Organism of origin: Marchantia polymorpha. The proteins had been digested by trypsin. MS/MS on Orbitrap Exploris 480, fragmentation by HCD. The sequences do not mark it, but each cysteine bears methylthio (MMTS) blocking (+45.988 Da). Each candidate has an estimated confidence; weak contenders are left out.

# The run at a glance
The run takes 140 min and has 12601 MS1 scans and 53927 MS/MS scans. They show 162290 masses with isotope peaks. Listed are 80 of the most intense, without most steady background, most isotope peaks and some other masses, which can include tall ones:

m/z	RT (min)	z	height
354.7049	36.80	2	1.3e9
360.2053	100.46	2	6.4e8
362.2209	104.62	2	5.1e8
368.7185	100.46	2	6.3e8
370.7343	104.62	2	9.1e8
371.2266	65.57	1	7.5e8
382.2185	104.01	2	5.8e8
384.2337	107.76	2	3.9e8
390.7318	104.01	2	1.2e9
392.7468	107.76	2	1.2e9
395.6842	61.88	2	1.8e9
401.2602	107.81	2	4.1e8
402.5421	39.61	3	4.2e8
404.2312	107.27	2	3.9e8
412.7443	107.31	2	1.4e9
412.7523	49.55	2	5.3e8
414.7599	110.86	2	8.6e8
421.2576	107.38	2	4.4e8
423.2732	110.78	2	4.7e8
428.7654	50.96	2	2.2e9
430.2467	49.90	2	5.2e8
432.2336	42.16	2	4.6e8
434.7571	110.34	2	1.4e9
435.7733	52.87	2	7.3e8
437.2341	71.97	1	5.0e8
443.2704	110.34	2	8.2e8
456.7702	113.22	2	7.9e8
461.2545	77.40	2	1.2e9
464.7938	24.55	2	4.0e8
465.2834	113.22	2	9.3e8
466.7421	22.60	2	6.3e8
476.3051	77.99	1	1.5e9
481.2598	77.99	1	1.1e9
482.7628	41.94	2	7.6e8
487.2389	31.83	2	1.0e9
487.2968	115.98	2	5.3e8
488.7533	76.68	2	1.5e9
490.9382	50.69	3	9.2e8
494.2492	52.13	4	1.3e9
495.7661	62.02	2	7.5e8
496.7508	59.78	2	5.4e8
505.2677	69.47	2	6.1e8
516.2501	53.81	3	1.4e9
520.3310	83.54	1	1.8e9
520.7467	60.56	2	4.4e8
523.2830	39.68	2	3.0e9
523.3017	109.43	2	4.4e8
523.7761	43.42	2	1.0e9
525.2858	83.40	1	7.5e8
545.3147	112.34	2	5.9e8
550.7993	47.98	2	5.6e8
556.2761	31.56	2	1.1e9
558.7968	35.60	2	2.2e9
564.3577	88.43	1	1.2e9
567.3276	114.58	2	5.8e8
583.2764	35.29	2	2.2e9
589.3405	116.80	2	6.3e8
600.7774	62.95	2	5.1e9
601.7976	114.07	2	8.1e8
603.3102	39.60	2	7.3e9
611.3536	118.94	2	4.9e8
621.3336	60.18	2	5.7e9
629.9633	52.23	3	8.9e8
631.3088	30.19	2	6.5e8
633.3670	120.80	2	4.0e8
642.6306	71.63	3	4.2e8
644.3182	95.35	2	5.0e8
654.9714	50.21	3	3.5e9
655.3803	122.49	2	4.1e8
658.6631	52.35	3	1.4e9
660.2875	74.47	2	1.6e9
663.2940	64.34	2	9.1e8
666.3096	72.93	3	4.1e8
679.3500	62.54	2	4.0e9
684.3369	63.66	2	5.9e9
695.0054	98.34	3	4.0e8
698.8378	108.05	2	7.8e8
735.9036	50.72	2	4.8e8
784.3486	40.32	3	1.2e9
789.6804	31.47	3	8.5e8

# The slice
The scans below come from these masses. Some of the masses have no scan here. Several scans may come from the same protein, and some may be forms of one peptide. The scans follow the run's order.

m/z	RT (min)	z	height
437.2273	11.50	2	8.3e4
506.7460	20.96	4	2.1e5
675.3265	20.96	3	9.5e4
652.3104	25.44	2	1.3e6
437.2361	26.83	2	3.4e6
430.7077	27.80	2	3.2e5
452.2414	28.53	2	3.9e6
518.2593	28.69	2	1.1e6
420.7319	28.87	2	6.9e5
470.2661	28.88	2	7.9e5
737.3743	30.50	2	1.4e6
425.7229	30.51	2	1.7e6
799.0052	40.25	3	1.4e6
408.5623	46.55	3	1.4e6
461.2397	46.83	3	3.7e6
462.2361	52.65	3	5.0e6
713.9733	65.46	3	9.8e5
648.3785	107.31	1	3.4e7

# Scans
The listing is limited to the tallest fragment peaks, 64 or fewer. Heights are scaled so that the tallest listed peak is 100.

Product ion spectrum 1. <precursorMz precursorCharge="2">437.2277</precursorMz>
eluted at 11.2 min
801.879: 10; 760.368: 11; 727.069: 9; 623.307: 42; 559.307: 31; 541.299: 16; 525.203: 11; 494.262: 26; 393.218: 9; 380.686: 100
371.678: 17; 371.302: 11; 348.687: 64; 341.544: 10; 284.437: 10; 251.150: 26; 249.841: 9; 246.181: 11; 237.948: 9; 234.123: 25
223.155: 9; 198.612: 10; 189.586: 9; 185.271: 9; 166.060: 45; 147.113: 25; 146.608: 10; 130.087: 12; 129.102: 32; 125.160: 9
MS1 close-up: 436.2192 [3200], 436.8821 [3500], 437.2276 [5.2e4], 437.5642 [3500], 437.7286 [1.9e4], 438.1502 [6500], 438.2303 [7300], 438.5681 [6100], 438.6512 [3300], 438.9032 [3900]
Best match: IHETM[Oxidation]VK (0.99)
What each peak is:
380.686  y6(2+)
348.687  y6-CH4SO(2+)
623.307  y5
129.102  y1-H2O
559.307  y5-CH4SO
494.262  y4
251.150  b2
147.113  y1
371.678  y6-H2O(2+)
130.087  y1-NH3
760.368  y6
246.181  y2
223.155  a2
393.218  y3

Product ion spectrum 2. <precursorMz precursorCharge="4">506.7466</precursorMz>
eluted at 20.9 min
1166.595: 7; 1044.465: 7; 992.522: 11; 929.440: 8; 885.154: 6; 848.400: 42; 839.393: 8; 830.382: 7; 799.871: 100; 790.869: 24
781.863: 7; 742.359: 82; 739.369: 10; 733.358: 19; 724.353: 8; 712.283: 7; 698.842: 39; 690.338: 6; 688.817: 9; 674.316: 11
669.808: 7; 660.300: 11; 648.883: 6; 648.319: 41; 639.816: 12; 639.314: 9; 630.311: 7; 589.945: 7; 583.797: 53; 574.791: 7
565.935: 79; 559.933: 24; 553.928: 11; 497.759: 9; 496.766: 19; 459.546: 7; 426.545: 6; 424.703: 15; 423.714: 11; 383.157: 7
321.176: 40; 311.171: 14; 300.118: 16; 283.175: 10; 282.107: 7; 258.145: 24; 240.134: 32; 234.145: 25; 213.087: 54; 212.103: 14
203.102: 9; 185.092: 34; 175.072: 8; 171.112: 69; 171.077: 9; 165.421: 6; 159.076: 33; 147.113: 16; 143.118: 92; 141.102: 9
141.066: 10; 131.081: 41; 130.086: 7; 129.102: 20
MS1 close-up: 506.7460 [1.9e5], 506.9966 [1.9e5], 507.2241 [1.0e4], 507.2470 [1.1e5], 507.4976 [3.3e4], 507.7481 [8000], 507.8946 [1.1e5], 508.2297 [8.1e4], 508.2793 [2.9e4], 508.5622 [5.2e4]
Best match: VASAPDSTESSPRPSPHSSK (0.99)
What each peak is:
799.871  y15(2+)
143.118  a2
742.359  y14(2+)
565.935  y16(3+)
171.112  b2
213.087  internal-PD
583.797  y11(2+)
848.400  y16(2+)
648.319  y12(2+)
131.081  internal-AS-CO
321.176  y3
698.842  y13(2+)
185.092  internal-SP
159.076  internal-AS
240.134  b3-H2O
234.145  y2
790.869  y15-H2O(2+)
258.145  b3
129.102  y1-H2O
733.358  y14-H2O(2+)
496.766  y9(2+)
300.118  internal-PDS
147.113  y1
311.171  b4-H2O
639.816  y12-H2O(2+) iso1
992.522  y9
141.066  internal-AS-H2O
739.369  y7
639.314  y12-H2O(2+)
839.393  y16-H2O(2+)
175.072  internal-SS
282.107  internal-PDS-H2O
574.791  y11-H2O(2+)
1166.595  y11
130.086  y1-NH3

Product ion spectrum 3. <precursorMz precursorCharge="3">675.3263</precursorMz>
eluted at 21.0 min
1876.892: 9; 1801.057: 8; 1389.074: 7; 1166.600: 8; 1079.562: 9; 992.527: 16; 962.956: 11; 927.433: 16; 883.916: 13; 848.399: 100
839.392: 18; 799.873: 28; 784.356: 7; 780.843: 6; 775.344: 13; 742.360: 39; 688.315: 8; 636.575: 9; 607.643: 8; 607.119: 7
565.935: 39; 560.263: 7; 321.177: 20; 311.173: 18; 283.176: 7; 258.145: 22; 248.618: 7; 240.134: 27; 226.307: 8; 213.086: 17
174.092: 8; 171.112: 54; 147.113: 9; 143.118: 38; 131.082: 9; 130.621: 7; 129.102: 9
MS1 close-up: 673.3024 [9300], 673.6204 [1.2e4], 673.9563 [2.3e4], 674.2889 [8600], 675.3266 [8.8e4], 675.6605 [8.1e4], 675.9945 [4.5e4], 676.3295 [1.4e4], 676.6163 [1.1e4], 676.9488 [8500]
The same neutral mass as scan 2, in a different charge state and at about the same time. Recurring here: scan 2's b3, y1, y3, y9, y11, y14(2+), y15(2+) and y16(2+).
Best match: VASAPDSTESSPRPSPHSSK (0.99)
What each peak is:
848.399  y16(2+)
171.112  b2
742.360  y14(2+)
143.118  a2
799.873  y15(2+)
240.134  b3-H2O
258.145  b3
321.177  y3
311.173  b4-H2O
839.392  y16-H2O(2+)
213.086  internal-PD
927.433  y18(2+)
992.527  y9
883.916  y17(2+)
962.956  y19(2+)
1079.562  y10
147.113  y1
129.102  y1-H2O
1166.600  y11

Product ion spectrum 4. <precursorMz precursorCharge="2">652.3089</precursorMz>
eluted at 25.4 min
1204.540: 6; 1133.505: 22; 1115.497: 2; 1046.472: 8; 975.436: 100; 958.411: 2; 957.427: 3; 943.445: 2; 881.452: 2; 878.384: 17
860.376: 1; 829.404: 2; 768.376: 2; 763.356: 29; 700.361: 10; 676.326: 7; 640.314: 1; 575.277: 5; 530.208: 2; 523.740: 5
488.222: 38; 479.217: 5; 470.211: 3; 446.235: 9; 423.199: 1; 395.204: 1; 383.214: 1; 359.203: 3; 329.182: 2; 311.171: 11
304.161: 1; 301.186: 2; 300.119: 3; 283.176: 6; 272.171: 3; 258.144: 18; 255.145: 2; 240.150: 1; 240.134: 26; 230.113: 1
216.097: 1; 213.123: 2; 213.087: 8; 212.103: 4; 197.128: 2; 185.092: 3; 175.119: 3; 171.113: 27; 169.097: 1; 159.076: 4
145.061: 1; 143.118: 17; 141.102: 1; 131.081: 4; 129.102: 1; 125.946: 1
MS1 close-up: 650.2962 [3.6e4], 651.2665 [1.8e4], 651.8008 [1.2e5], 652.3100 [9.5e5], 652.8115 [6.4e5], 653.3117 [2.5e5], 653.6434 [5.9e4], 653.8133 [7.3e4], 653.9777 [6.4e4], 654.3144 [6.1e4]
Compared with scan 3, this peptide measures about 720.35 Da lighter. The peaks in common include that scan's b2 and b3. Shifted by that mass, divided by the ion's charge: scan 3's y9 to 272.171 (y2 here), y10 to 359.203 (y3 here), y11 to 446.235 (y4 here), y16(2+) to 488.222 (y9(2+) here), y17(2+) to 523.740 (y10(2+) here).
Best match: VASAPDSTESSPR (0.99)
What each peak is:
975.436  y9
488.222  y9(2+)
763.356  y7
171.113  b2
240.134  b3-H2O
1133.505  y11
258.144  b3
143.118  a2
878.384  y8
311.171  b4-H2O
446.235  y4
1046.472  y10
213.087  internal-PD
676.326  y6
1204.540  y12
575.277  y5
479.217  y9-H2O(2+)
523.740  y10(2+)
212.103  internal-ASA-H2O
131.081  internal-AS-CO
159.076  internal-AS
272.171  y2
185.092  internal-SP
300.119  internal-PDS
175.119  y1
359.203  y3
957.427  y9-H2O
958.411  y9-NH3
255.145  y2-NH3
301.186  a4
530.208  internal-PDSTE
1115.497  y11-H2O
329.182  b4
141.102  internal-AP-CO
230.113  internal-ASA
860.376  y8-H2O
169.097  internal-AP

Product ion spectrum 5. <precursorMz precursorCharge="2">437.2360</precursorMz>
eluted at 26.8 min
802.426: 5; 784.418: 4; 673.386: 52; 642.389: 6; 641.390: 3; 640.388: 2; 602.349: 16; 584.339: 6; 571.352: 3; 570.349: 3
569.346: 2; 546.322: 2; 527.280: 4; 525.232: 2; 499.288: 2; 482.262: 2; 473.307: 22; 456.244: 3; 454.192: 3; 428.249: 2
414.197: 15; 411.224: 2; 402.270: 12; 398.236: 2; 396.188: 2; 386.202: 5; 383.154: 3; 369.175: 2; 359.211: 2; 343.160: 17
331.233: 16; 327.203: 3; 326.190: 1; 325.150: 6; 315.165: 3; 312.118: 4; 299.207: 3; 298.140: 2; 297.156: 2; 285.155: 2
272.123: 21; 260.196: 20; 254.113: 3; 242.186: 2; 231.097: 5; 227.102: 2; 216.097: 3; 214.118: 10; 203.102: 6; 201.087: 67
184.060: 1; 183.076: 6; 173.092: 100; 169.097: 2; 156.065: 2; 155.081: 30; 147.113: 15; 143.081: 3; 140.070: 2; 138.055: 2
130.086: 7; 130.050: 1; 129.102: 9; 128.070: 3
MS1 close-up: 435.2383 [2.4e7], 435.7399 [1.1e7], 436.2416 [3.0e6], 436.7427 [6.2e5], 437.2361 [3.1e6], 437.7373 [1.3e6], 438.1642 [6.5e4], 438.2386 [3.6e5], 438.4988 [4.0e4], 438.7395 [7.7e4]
Best match: AEAEAAALK (0.99)
What each peak is:
173.092  a2
201.087  b2
673.386  y7
473.307  y5
272.123  b3
260.196  y2
343.160  internal-AEAA
331.233  y3
602.349  y6
147.113  y1
402.270  y4
214.118  internal-AAA
129.102  y1-H2O
130.086  y1-NH3
584.339  y6-H2O
183.076  b2-H2O
802.426  y8
784.418  y8-H2O
143.081  internal-AA
254.113  b3-H2O
454.192  b5-H2O
327.203  internal-AAAL
383.154  b4-H2O
242.186  y2-H2O
525.232  b6-H2O

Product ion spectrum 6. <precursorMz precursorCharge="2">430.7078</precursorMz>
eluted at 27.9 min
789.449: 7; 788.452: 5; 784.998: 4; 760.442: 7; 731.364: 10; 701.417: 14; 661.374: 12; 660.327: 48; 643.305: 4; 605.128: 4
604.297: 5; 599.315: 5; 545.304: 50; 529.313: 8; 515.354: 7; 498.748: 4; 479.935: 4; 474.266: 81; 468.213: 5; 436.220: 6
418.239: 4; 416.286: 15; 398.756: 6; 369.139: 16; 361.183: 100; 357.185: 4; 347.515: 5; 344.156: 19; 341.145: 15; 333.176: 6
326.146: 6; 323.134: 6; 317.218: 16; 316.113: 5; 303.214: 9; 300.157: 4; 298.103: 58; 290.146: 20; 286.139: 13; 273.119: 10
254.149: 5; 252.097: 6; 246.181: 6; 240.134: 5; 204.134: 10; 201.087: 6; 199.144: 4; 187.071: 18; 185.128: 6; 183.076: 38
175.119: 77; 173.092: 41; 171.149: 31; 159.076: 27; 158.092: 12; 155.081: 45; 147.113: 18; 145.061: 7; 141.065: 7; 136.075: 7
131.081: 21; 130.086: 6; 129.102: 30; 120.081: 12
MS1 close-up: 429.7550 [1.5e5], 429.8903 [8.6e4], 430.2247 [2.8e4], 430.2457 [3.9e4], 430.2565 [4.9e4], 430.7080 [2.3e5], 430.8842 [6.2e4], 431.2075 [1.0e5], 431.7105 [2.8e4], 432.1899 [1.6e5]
Best match: EADALADR (0.99)
What each peak is:
361.183  y3
474.266  y4
175.119  y1
298.103  b3-H2O
545.304  y5
660.327  y6
173.092  a2
183.076  b2-H2O
159.076  internal-AD-CO
290.146  y2
344.156  y3-NH3
187.071  internal-AD
369.139  b4-H2O
158.092  y1-NH3
731.364  y7
273.119  y2-NH3
201.087  b2
185.128  internal-AL
316.113  b3
643.305  y6-NH3
300.157  internal-DAL
357.185  y7-H2O(2+)

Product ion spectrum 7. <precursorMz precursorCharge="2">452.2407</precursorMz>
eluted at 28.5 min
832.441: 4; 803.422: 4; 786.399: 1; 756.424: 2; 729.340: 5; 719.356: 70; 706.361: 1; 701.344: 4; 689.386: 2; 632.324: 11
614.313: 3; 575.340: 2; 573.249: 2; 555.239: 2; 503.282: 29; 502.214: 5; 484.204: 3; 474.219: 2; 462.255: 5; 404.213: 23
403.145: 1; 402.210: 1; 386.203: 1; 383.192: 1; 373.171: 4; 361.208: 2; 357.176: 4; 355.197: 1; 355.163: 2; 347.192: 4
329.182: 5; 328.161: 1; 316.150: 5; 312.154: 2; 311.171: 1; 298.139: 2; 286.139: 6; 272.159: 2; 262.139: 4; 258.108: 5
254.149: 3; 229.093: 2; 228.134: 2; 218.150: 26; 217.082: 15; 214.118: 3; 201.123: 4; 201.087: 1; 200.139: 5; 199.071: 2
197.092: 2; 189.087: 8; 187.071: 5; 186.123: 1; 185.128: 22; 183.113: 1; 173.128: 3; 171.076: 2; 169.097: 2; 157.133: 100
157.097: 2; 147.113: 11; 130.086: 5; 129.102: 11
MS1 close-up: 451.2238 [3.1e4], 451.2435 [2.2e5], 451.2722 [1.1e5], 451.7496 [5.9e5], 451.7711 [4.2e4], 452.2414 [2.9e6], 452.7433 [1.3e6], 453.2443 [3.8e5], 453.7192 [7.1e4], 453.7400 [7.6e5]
Best match: ALSEVGEAK (0.99)
What each peak is:
157.133  a2
719.356  y7
503.282  y5
218.150  y2
404.213  y4
185.128  b2
217.082  internal-SE
147.113  y1
129.102  y1-H2O
632.324  y6
189.087  internal-SE-CO
286.139  internal-EVG
130.086  y1-NH3
187.071  internal-GE
316.150  internal-SEV
329.182  y3-H2O
200.139  y2-H2O
258.108  internal-GEA
832.441  y8
201.123  y2-NH3
347.192  y3
373.171  internal-SEVG
701.344  y7-H2O
357.176  internal-VGEA
614.313  y6-H2O
254.149  b3-H2O
157.097  internal-VG
298.139  internal-SEV-H2O
199.071  internal-SE-H2O
272.159  b3
201.087  internal-EA
386.203  y4-H2O
383.192  b4-H2O
Further peaks fit a co-eluting peptide: VNNITVDK [z=2] - b2 214.118, y2 262.139, b3 328.161, y3 361.208, y4 462.255, y5 575.340, y6 689.386, y7 803.422

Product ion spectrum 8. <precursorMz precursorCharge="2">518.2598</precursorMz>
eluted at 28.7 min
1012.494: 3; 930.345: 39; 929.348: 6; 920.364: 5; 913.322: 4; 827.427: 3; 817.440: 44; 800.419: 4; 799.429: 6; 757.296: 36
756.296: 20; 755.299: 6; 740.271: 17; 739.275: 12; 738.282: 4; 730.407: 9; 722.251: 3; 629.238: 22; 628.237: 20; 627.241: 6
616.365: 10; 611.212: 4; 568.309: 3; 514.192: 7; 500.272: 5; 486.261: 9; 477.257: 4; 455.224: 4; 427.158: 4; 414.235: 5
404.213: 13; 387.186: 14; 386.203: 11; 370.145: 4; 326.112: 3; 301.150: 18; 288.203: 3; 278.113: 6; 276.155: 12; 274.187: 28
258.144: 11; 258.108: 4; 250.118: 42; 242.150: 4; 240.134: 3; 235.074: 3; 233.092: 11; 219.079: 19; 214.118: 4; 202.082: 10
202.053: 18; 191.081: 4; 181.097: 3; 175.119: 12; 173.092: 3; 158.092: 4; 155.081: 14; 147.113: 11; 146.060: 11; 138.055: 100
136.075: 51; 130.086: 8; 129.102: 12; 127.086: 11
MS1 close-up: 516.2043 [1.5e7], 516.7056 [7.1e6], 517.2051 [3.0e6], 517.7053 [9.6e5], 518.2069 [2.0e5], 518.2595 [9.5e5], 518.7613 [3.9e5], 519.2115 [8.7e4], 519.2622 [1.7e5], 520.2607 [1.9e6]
Best match: AM[Oxidation]SNVLQEK (0.99)
What each peak is:
817.440  y7
219.079  b2
301.150  internal-SNV
387.186  y3-NH3
155.081  b2-CH4SO
404.213  y3
129.102  y1-H2O
276.155  y2
147.113  y1
386.203  y3-H2O
258.144  y2-H2O
616.365  y5
730.407  y6
486.261  prec-CH4SO(2+)
130.086  y1-NH3
799.429  y7-H2O
278.113  a3
414.235  internal-SNVL
500.272  y4-NH3
800.419  y7-NH3
455.224  b5-CH4SO
568.309  b6-CH4SO

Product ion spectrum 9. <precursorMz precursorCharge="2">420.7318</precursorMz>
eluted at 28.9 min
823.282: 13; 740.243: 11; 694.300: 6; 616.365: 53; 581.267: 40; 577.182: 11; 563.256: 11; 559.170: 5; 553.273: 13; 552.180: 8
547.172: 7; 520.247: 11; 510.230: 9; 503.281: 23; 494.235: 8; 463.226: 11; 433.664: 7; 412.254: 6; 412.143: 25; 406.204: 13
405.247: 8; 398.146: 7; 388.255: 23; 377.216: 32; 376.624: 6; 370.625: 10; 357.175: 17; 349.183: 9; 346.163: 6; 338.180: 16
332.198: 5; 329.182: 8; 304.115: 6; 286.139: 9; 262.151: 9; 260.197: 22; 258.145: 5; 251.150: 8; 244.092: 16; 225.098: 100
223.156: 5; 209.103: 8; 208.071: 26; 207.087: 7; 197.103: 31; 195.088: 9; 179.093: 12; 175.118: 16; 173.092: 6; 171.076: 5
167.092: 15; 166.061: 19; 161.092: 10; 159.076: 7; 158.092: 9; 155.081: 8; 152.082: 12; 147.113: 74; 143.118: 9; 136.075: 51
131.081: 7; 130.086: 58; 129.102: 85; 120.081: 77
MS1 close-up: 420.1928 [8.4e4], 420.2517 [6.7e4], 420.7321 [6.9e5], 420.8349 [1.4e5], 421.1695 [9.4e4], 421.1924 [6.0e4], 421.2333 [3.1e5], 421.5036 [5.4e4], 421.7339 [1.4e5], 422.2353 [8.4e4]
Best match: SHLDGALK (0.99)
What each peak is:
225.098  b2
129.102  y1-H2O
147.113  y1
130.086  y1-NH3
616.365  y6
581.267  b6
377.216  y7(2+)
197.103  a2
503.281  y5
388.255  y4
260.197  y2
357.175  internal-LDGA
338.180  b3
244.092  internal-DGA
553.273  a6
563.256  b6-H2O
510.230  b5
286.139  internal-LDG
251.150  internal-HL
207.087  b2-H2O
223.156  internal-HL-CO

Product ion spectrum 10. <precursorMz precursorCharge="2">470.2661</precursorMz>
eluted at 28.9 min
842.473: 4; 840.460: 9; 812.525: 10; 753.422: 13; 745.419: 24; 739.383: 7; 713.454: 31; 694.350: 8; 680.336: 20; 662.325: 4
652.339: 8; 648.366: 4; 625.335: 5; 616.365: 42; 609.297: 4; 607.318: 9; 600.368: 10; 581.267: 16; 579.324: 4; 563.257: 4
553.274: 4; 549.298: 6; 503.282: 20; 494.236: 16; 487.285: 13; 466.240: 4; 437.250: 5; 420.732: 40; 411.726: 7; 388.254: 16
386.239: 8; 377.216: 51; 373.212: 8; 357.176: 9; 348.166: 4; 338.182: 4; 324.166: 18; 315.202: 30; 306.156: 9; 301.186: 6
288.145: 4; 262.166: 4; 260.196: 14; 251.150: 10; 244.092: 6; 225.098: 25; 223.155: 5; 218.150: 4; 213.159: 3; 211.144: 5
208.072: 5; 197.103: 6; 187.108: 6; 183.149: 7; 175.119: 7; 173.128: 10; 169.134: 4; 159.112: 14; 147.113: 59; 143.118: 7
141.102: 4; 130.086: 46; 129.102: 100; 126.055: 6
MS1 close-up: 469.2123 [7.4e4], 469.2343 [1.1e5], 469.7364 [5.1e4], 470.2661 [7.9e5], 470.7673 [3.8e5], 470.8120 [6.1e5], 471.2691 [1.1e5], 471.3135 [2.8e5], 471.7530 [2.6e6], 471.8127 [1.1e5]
Compared with scan 9, this peptide measures about 99.07 Da heavier. The two peak together, so the shorter may have broken off the longer in the ion source. Shared peaks include that scan's y1, y2, y4, y5, y6 and y7(2+). Moved by the same mass: scan 9's b2 to 324.166 (b3 here), b3 to 437.250 (b4 here), b5 to 609.297 (b6 here), b6 to 680.336 (b7 here).
Best match: VSHLDGALK (0.99)
What each peak is:
129.102  y1-H2O
147.113  y1
377.216  y7(2+)
130.086  y1-NH3
616.365  y6
420.732  y8(2+)
225.098  internal-SH
503.282  y5
680.336  b7
324.166  b3
388.254  y4
260.196  y2
159.112  a2
753.422  y7
251.150  internal-HL
306.156  b3-H2O
840.460  y8
357.176  internal-LDGA
652.339  a7
411.726  y8-H2O(2+)
244.092  internal-DGA
187.108  b2
197.103  internal-SH-CO
223.155  internal-HL-CO
437.250  b4
609.297  b6
338.182  internal-SHL
662.325  b7-H2O
Further peaks fit a co-eluting peptide: KVIITAPAK [z=2] - y2 218.150, y3 315.202, y4 386.239, y5 487.285, y6 600.368, y7 713.454, y8 812.525

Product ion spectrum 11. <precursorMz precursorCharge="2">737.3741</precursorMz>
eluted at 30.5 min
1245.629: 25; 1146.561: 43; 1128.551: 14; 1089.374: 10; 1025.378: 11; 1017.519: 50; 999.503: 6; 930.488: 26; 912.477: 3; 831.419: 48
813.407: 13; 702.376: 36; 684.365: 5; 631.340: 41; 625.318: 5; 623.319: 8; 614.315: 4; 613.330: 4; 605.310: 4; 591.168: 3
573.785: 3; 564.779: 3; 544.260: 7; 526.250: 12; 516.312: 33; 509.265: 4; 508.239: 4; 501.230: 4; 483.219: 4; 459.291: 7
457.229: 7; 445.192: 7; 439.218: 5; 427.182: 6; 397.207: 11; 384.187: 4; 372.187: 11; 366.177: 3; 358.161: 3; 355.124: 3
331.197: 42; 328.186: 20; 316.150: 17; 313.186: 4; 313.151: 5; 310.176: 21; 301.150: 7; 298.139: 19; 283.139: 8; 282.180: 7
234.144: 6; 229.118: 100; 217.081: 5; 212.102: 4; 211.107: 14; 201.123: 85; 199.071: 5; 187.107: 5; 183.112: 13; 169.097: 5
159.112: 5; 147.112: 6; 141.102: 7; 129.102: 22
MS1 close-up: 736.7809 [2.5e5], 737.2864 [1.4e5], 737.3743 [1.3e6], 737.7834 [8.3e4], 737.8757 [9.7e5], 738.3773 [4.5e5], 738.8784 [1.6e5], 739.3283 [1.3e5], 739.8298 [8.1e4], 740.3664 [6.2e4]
Best match: not identified

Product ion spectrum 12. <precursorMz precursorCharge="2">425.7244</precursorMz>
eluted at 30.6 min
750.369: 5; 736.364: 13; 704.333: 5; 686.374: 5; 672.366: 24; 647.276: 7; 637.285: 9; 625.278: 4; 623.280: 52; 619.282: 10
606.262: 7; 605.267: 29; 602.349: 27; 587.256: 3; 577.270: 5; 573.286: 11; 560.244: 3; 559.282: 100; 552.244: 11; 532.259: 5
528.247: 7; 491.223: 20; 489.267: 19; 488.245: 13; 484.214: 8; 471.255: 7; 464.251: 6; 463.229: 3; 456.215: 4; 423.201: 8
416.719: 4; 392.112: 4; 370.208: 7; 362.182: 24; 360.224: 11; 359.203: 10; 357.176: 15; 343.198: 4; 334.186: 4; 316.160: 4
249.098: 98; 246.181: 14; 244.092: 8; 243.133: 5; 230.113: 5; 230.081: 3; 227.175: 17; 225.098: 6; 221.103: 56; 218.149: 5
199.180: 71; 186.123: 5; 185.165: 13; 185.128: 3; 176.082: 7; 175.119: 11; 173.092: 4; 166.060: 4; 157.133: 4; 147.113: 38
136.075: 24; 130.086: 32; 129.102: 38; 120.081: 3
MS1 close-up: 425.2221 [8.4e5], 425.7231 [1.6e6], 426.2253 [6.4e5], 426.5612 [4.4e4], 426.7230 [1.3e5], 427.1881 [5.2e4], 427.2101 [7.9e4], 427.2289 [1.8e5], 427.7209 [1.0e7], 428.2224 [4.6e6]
Best match: [Gln->pyro-Glu]-QHLENVK (0.99)
What each peak is:
249.098  b2
221.103  a2
129.102  y1-H2O
147.113  y1
130.086  y1-NH3
605.267  b5
602.349  y5
362.182  b3
491.223  b4
489.267  y4
357.176  internal-LEN
246.181  y2
360.224  y3
244.092  internal-EN
471.255  y4-H2O
370.208  y6(2+)
577.270  a5
704.333  b6
243.133  internal-LE
334.186  a3
416.719  prec-H2O(2+)
343.198  y3-NH3
587.256  b5-H2O
463.229  a4

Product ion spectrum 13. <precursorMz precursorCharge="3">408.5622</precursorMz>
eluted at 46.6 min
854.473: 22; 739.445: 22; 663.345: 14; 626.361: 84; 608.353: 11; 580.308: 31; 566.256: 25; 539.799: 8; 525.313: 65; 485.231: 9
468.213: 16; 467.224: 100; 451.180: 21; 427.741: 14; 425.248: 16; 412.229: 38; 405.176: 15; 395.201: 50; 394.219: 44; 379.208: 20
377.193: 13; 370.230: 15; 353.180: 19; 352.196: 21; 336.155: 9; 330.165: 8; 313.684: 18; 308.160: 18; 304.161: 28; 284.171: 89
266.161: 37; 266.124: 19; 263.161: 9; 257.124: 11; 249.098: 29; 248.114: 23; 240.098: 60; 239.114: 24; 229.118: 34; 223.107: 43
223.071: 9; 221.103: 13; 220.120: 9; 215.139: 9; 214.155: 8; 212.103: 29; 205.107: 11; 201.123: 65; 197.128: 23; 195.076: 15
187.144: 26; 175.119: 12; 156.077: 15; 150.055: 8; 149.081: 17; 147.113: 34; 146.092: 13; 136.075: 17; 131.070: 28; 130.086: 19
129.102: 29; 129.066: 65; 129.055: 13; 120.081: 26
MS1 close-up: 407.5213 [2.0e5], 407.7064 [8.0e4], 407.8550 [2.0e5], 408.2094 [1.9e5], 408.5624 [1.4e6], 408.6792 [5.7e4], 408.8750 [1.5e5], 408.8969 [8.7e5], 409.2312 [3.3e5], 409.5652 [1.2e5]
Best match: QQLDLTIQHK (0.99)
What each peak is:
467.224  b4-H2O
284.171  y2
626.361  y5
201.123  internal-LD-CO
525.313  y4
240.098  b2-NH3
395.201  y3-NH3
394.219  y3-H2O
412.229  y3
266.161  y2-H2O
147.113  y1
229.118  internal-LD
580.308  b5-H2O
129.102  y1-H2O
187.144  internal-LT-CO
239.114  b2-H2O
197.128  internal-LT-H2O
854.473  y7
739.445  y6
352.196  b3-H2O
379.208  internal-IQH
266.124  internal-QH
130.086  y1-NH3
353.180  b3-NH3
313.684  y5(2+)
468.213  b4-NH3
370.230  y6(2+)
427.741  y7(2+)
257.124  b2
608.353  y5-H2O
215.139  internal-LT
263.161  y4(2+)
485.231  b4
539.799  y9-NH3(2+)
330.165  internal-DLT

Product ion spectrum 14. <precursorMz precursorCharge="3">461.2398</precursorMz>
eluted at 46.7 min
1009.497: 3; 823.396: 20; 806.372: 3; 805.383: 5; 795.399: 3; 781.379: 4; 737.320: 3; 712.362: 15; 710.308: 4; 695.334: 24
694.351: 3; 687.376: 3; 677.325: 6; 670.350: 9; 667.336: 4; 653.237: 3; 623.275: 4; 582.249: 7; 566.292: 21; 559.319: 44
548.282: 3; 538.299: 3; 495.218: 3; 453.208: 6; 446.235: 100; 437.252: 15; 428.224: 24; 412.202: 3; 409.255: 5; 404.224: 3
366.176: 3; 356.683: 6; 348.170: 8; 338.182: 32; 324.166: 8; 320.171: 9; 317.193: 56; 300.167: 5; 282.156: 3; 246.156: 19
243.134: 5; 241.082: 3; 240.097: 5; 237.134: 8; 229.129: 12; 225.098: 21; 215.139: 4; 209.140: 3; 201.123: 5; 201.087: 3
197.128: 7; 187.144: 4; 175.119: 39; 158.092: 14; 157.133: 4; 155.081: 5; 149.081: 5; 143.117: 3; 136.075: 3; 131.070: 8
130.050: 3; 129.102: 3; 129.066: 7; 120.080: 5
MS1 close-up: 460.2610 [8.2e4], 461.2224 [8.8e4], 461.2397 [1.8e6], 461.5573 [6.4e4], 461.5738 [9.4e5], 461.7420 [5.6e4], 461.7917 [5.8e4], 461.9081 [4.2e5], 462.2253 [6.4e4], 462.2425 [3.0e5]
Best match: LSHVEEQLEAAR (0.99)
What each peak is:
446.235  y4
317.193  y3
559.319  y5
175.119  y1
338.182  b3
428.224  y4-H2O
695.334  b6
225.098  internal-SH
566.292  b5
823.396  b7
246.156  y2
437.252  b4
158.092  y1-NH3
229.129  y2-NH3
670.350  y6-NH3
320.171  b3-H2O
324.166  internal-SHV
348.170  b6(2+)
237.134  internal-HV
453.208  internal-SHVE
677.325  b6-H2O
300.167  y3-NH3
243.134  internal-LE
409.255  a4
201.123  b2
805.383  b7-H2O
215.139  internal-LE-CO
667.336  a6
366.176  internal-HVE
795.399  a7
687.376  y6
495.218  internal-HVEE
209.140  internal-HV-CO
548.282  b5-H2O
412.202  b7(2+)
201.087  internal-EA
538.299  a5
806.372  b7-NH3

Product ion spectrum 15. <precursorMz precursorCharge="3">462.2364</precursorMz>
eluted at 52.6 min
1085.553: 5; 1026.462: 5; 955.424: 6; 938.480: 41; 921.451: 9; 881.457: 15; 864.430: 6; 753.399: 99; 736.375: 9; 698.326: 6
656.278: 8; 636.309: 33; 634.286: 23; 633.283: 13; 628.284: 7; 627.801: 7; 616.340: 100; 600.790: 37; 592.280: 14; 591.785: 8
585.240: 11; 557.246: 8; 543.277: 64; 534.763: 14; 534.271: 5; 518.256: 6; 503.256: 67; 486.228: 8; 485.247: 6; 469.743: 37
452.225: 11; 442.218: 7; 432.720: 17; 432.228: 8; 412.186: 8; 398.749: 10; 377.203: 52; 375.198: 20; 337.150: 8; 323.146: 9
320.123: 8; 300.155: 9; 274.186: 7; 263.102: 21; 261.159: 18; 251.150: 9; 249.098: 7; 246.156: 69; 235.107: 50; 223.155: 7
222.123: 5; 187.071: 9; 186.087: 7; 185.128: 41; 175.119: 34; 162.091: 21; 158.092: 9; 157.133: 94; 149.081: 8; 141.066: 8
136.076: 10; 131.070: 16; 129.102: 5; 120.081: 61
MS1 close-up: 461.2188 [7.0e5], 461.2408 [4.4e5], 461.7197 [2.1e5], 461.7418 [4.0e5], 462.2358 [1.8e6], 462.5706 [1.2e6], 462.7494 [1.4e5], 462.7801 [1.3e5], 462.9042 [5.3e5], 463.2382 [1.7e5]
Best match: LADFGQHLQEAR (0.99)
What each peak is:
616.340  y5
753.399  y6
157.133  a2
246.156  y2
503.256  y4
543.277  y9(2+)
120.081  immonium F
377.203  y6(2+)
235.107  internal-DF-CO
938.480  y8
185.128  b2
469.743  y8(2+)
600.790  y10(2+)
175.119  y1
636.309  y11(2+)
263.102  internal-DF
375.198  y3
432.720  b8-H2O(2+)
881.457  y7
592.280  y10-NH3(2+)
534.763  y9-NH3(2+)
300.155  b3
736.375  y6-NH3
187.071  internal-AD
323.146  internal-GQH
251.150  internal-HL
921.451  y8-NH3
158.092  y1-NH3
432.228  y7-H2O(2+)
320.123  internal-DFG
591.785  y10-H2O(2+)
223.155  internal-HL-CO
186.087  internal-GQ
627.801  y11-NH3(2+)
485.247  y4-H2O
864.430  b8-H2O
534.271  y9-H2O(2+)
1085.553  y9

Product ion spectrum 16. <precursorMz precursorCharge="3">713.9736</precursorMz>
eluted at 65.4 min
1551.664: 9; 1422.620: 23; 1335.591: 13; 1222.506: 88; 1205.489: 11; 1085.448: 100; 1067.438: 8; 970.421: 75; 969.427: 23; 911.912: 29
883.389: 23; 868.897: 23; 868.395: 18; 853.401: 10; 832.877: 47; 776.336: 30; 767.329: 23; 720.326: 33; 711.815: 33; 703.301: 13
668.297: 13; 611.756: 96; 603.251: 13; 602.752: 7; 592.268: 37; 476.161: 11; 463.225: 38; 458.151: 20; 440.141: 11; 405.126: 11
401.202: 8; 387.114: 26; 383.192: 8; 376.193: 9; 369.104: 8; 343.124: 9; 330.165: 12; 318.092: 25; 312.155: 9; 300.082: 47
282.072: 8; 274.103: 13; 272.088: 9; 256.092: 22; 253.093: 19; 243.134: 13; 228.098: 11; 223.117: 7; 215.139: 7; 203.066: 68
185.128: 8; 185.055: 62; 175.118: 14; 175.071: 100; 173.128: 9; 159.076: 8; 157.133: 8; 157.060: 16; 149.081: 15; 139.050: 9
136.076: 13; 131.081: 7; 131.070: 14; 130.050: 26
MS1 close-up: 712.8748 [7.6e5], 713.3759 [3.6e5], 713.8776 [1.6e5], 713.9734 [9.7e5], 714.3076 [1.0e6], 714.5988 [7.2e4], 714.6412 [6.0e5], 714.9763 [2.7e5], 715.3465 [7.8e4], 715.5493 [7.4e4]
Best match: DSDSALESIHDSYQESSNR (0.99)
What each peak is:
1085.448  y9
175.071  a2
611.756  y10(2+)
1222.506  y10
970.421  y8
203.066  b2
185.055  b2-H2O
832.877  y14(2+)
300.082  b3-H2O
463.225  y4
592.268  y5
720.326  y6
711.815  y12(2+)
776.336  y13(2+)
911.912  y16(2+)
387.114  b4-H2O
318.092  b3
969.427  y17(2+)
767.329  y13-H2O(2+)
1422.620  y12
868.897  y15(2+) iso1
883.389  y7
256.092  internal-DSA-H2O
458.151  b5-H2O
253.093  internal-HD
868.395  y15(2+)
175.118  y1
668.297  y11(2+)
703.301  y6-NH3
243.134  internal-LE
136.076  immonium Y
1335.591  y11
274.103  internal-DSA
330.165  internal-LES
405.126  b4
476.161  b5
1205.489  y10-NH3
1551.664  y13
312.155  internal-LES-H2O
376.193  y3
185.128  internal-AL
1067.438  y9-H2O
401.202  internal-SALE
157.133  internal-AL-CO
159.076  internal-SA
602.752  y10-H2O(2+)
131.081  internal-SA-CO
215.139  internal-LE-CO

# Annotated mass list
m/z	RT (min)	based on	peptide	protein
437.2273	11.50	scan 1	IHETM[Oxidation]VK	Uncharacterized protein (A0AAF6ASG5)
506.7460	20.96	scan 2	VASAPDSTESSPRPSPHSSK	Uncharacterized protein (A0AAF6ASG5)
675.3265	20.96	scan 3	VASAPDSTESSPRPSPHSSK	Uncharacterized protein (A0AAF6ASG5)
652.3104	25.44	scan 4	VASAPDSTESSPR	Uncharacterized protein (A0AAF6ASG5)
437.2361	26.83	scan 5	AEAEAAALK	Uncharacterized protein (A0AAF6ASG5)
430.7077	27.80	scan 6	EADALADR	Uncharacterized protein (A0AAF6ASG5)
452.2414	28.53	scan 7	ALSEVGEAK	Uncharacterized protein (A0AAF6ASG5)
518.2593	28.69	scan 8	AM[Oxidation]SNVLQEK	Uncharacterized protein (A0AAF6ASG5)
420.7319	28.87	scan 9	SHLDGALK	Uncharacterized protein (A0AAF6ASG5)
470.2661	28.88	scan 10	VSHLDGALK	Uncharacterized protein (A0AAF6ASG5)
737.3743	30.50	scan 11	not assigned	-
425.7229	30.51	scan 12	[Gln->pyro-Glu]-QHLENVK	Uncharacterized protein (A0AAF6ASG5)
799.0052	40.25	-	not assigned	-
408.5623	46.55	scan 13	QQLDLTIQHK	Uncharacterized protein (A0AAF6ASG5)
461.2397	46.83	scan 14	LSHVEEQLEAAR	Uncharacterized protein (A0AAF6ASG5)
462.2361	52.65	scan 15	LADFGQHLQEAR	Uncharacterized protein (A0AAF6ASG5)
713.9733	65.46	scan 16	DSDSALESIHDSYQESSNR	Uncharacterized protein (A0AAF6ASG5)
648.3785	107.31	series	probably an ethoxylated polymer, in a series with steps of C2H4O	-

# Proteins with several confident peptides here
- Scans 1, 2, 3, 4, 5, 6, 7, 8, 9, 10, 12, 13, 14, 15 and 16: 14 peptides of Uncharacterized protein (Mp_1g20920, A0AAF6ASG5). These scans cover residues 18-37, 133-151, 158-166, 183-189, 205-216, 228-236, 239-247, 302-308, 366-392 and 428-439 of its 1229 residues.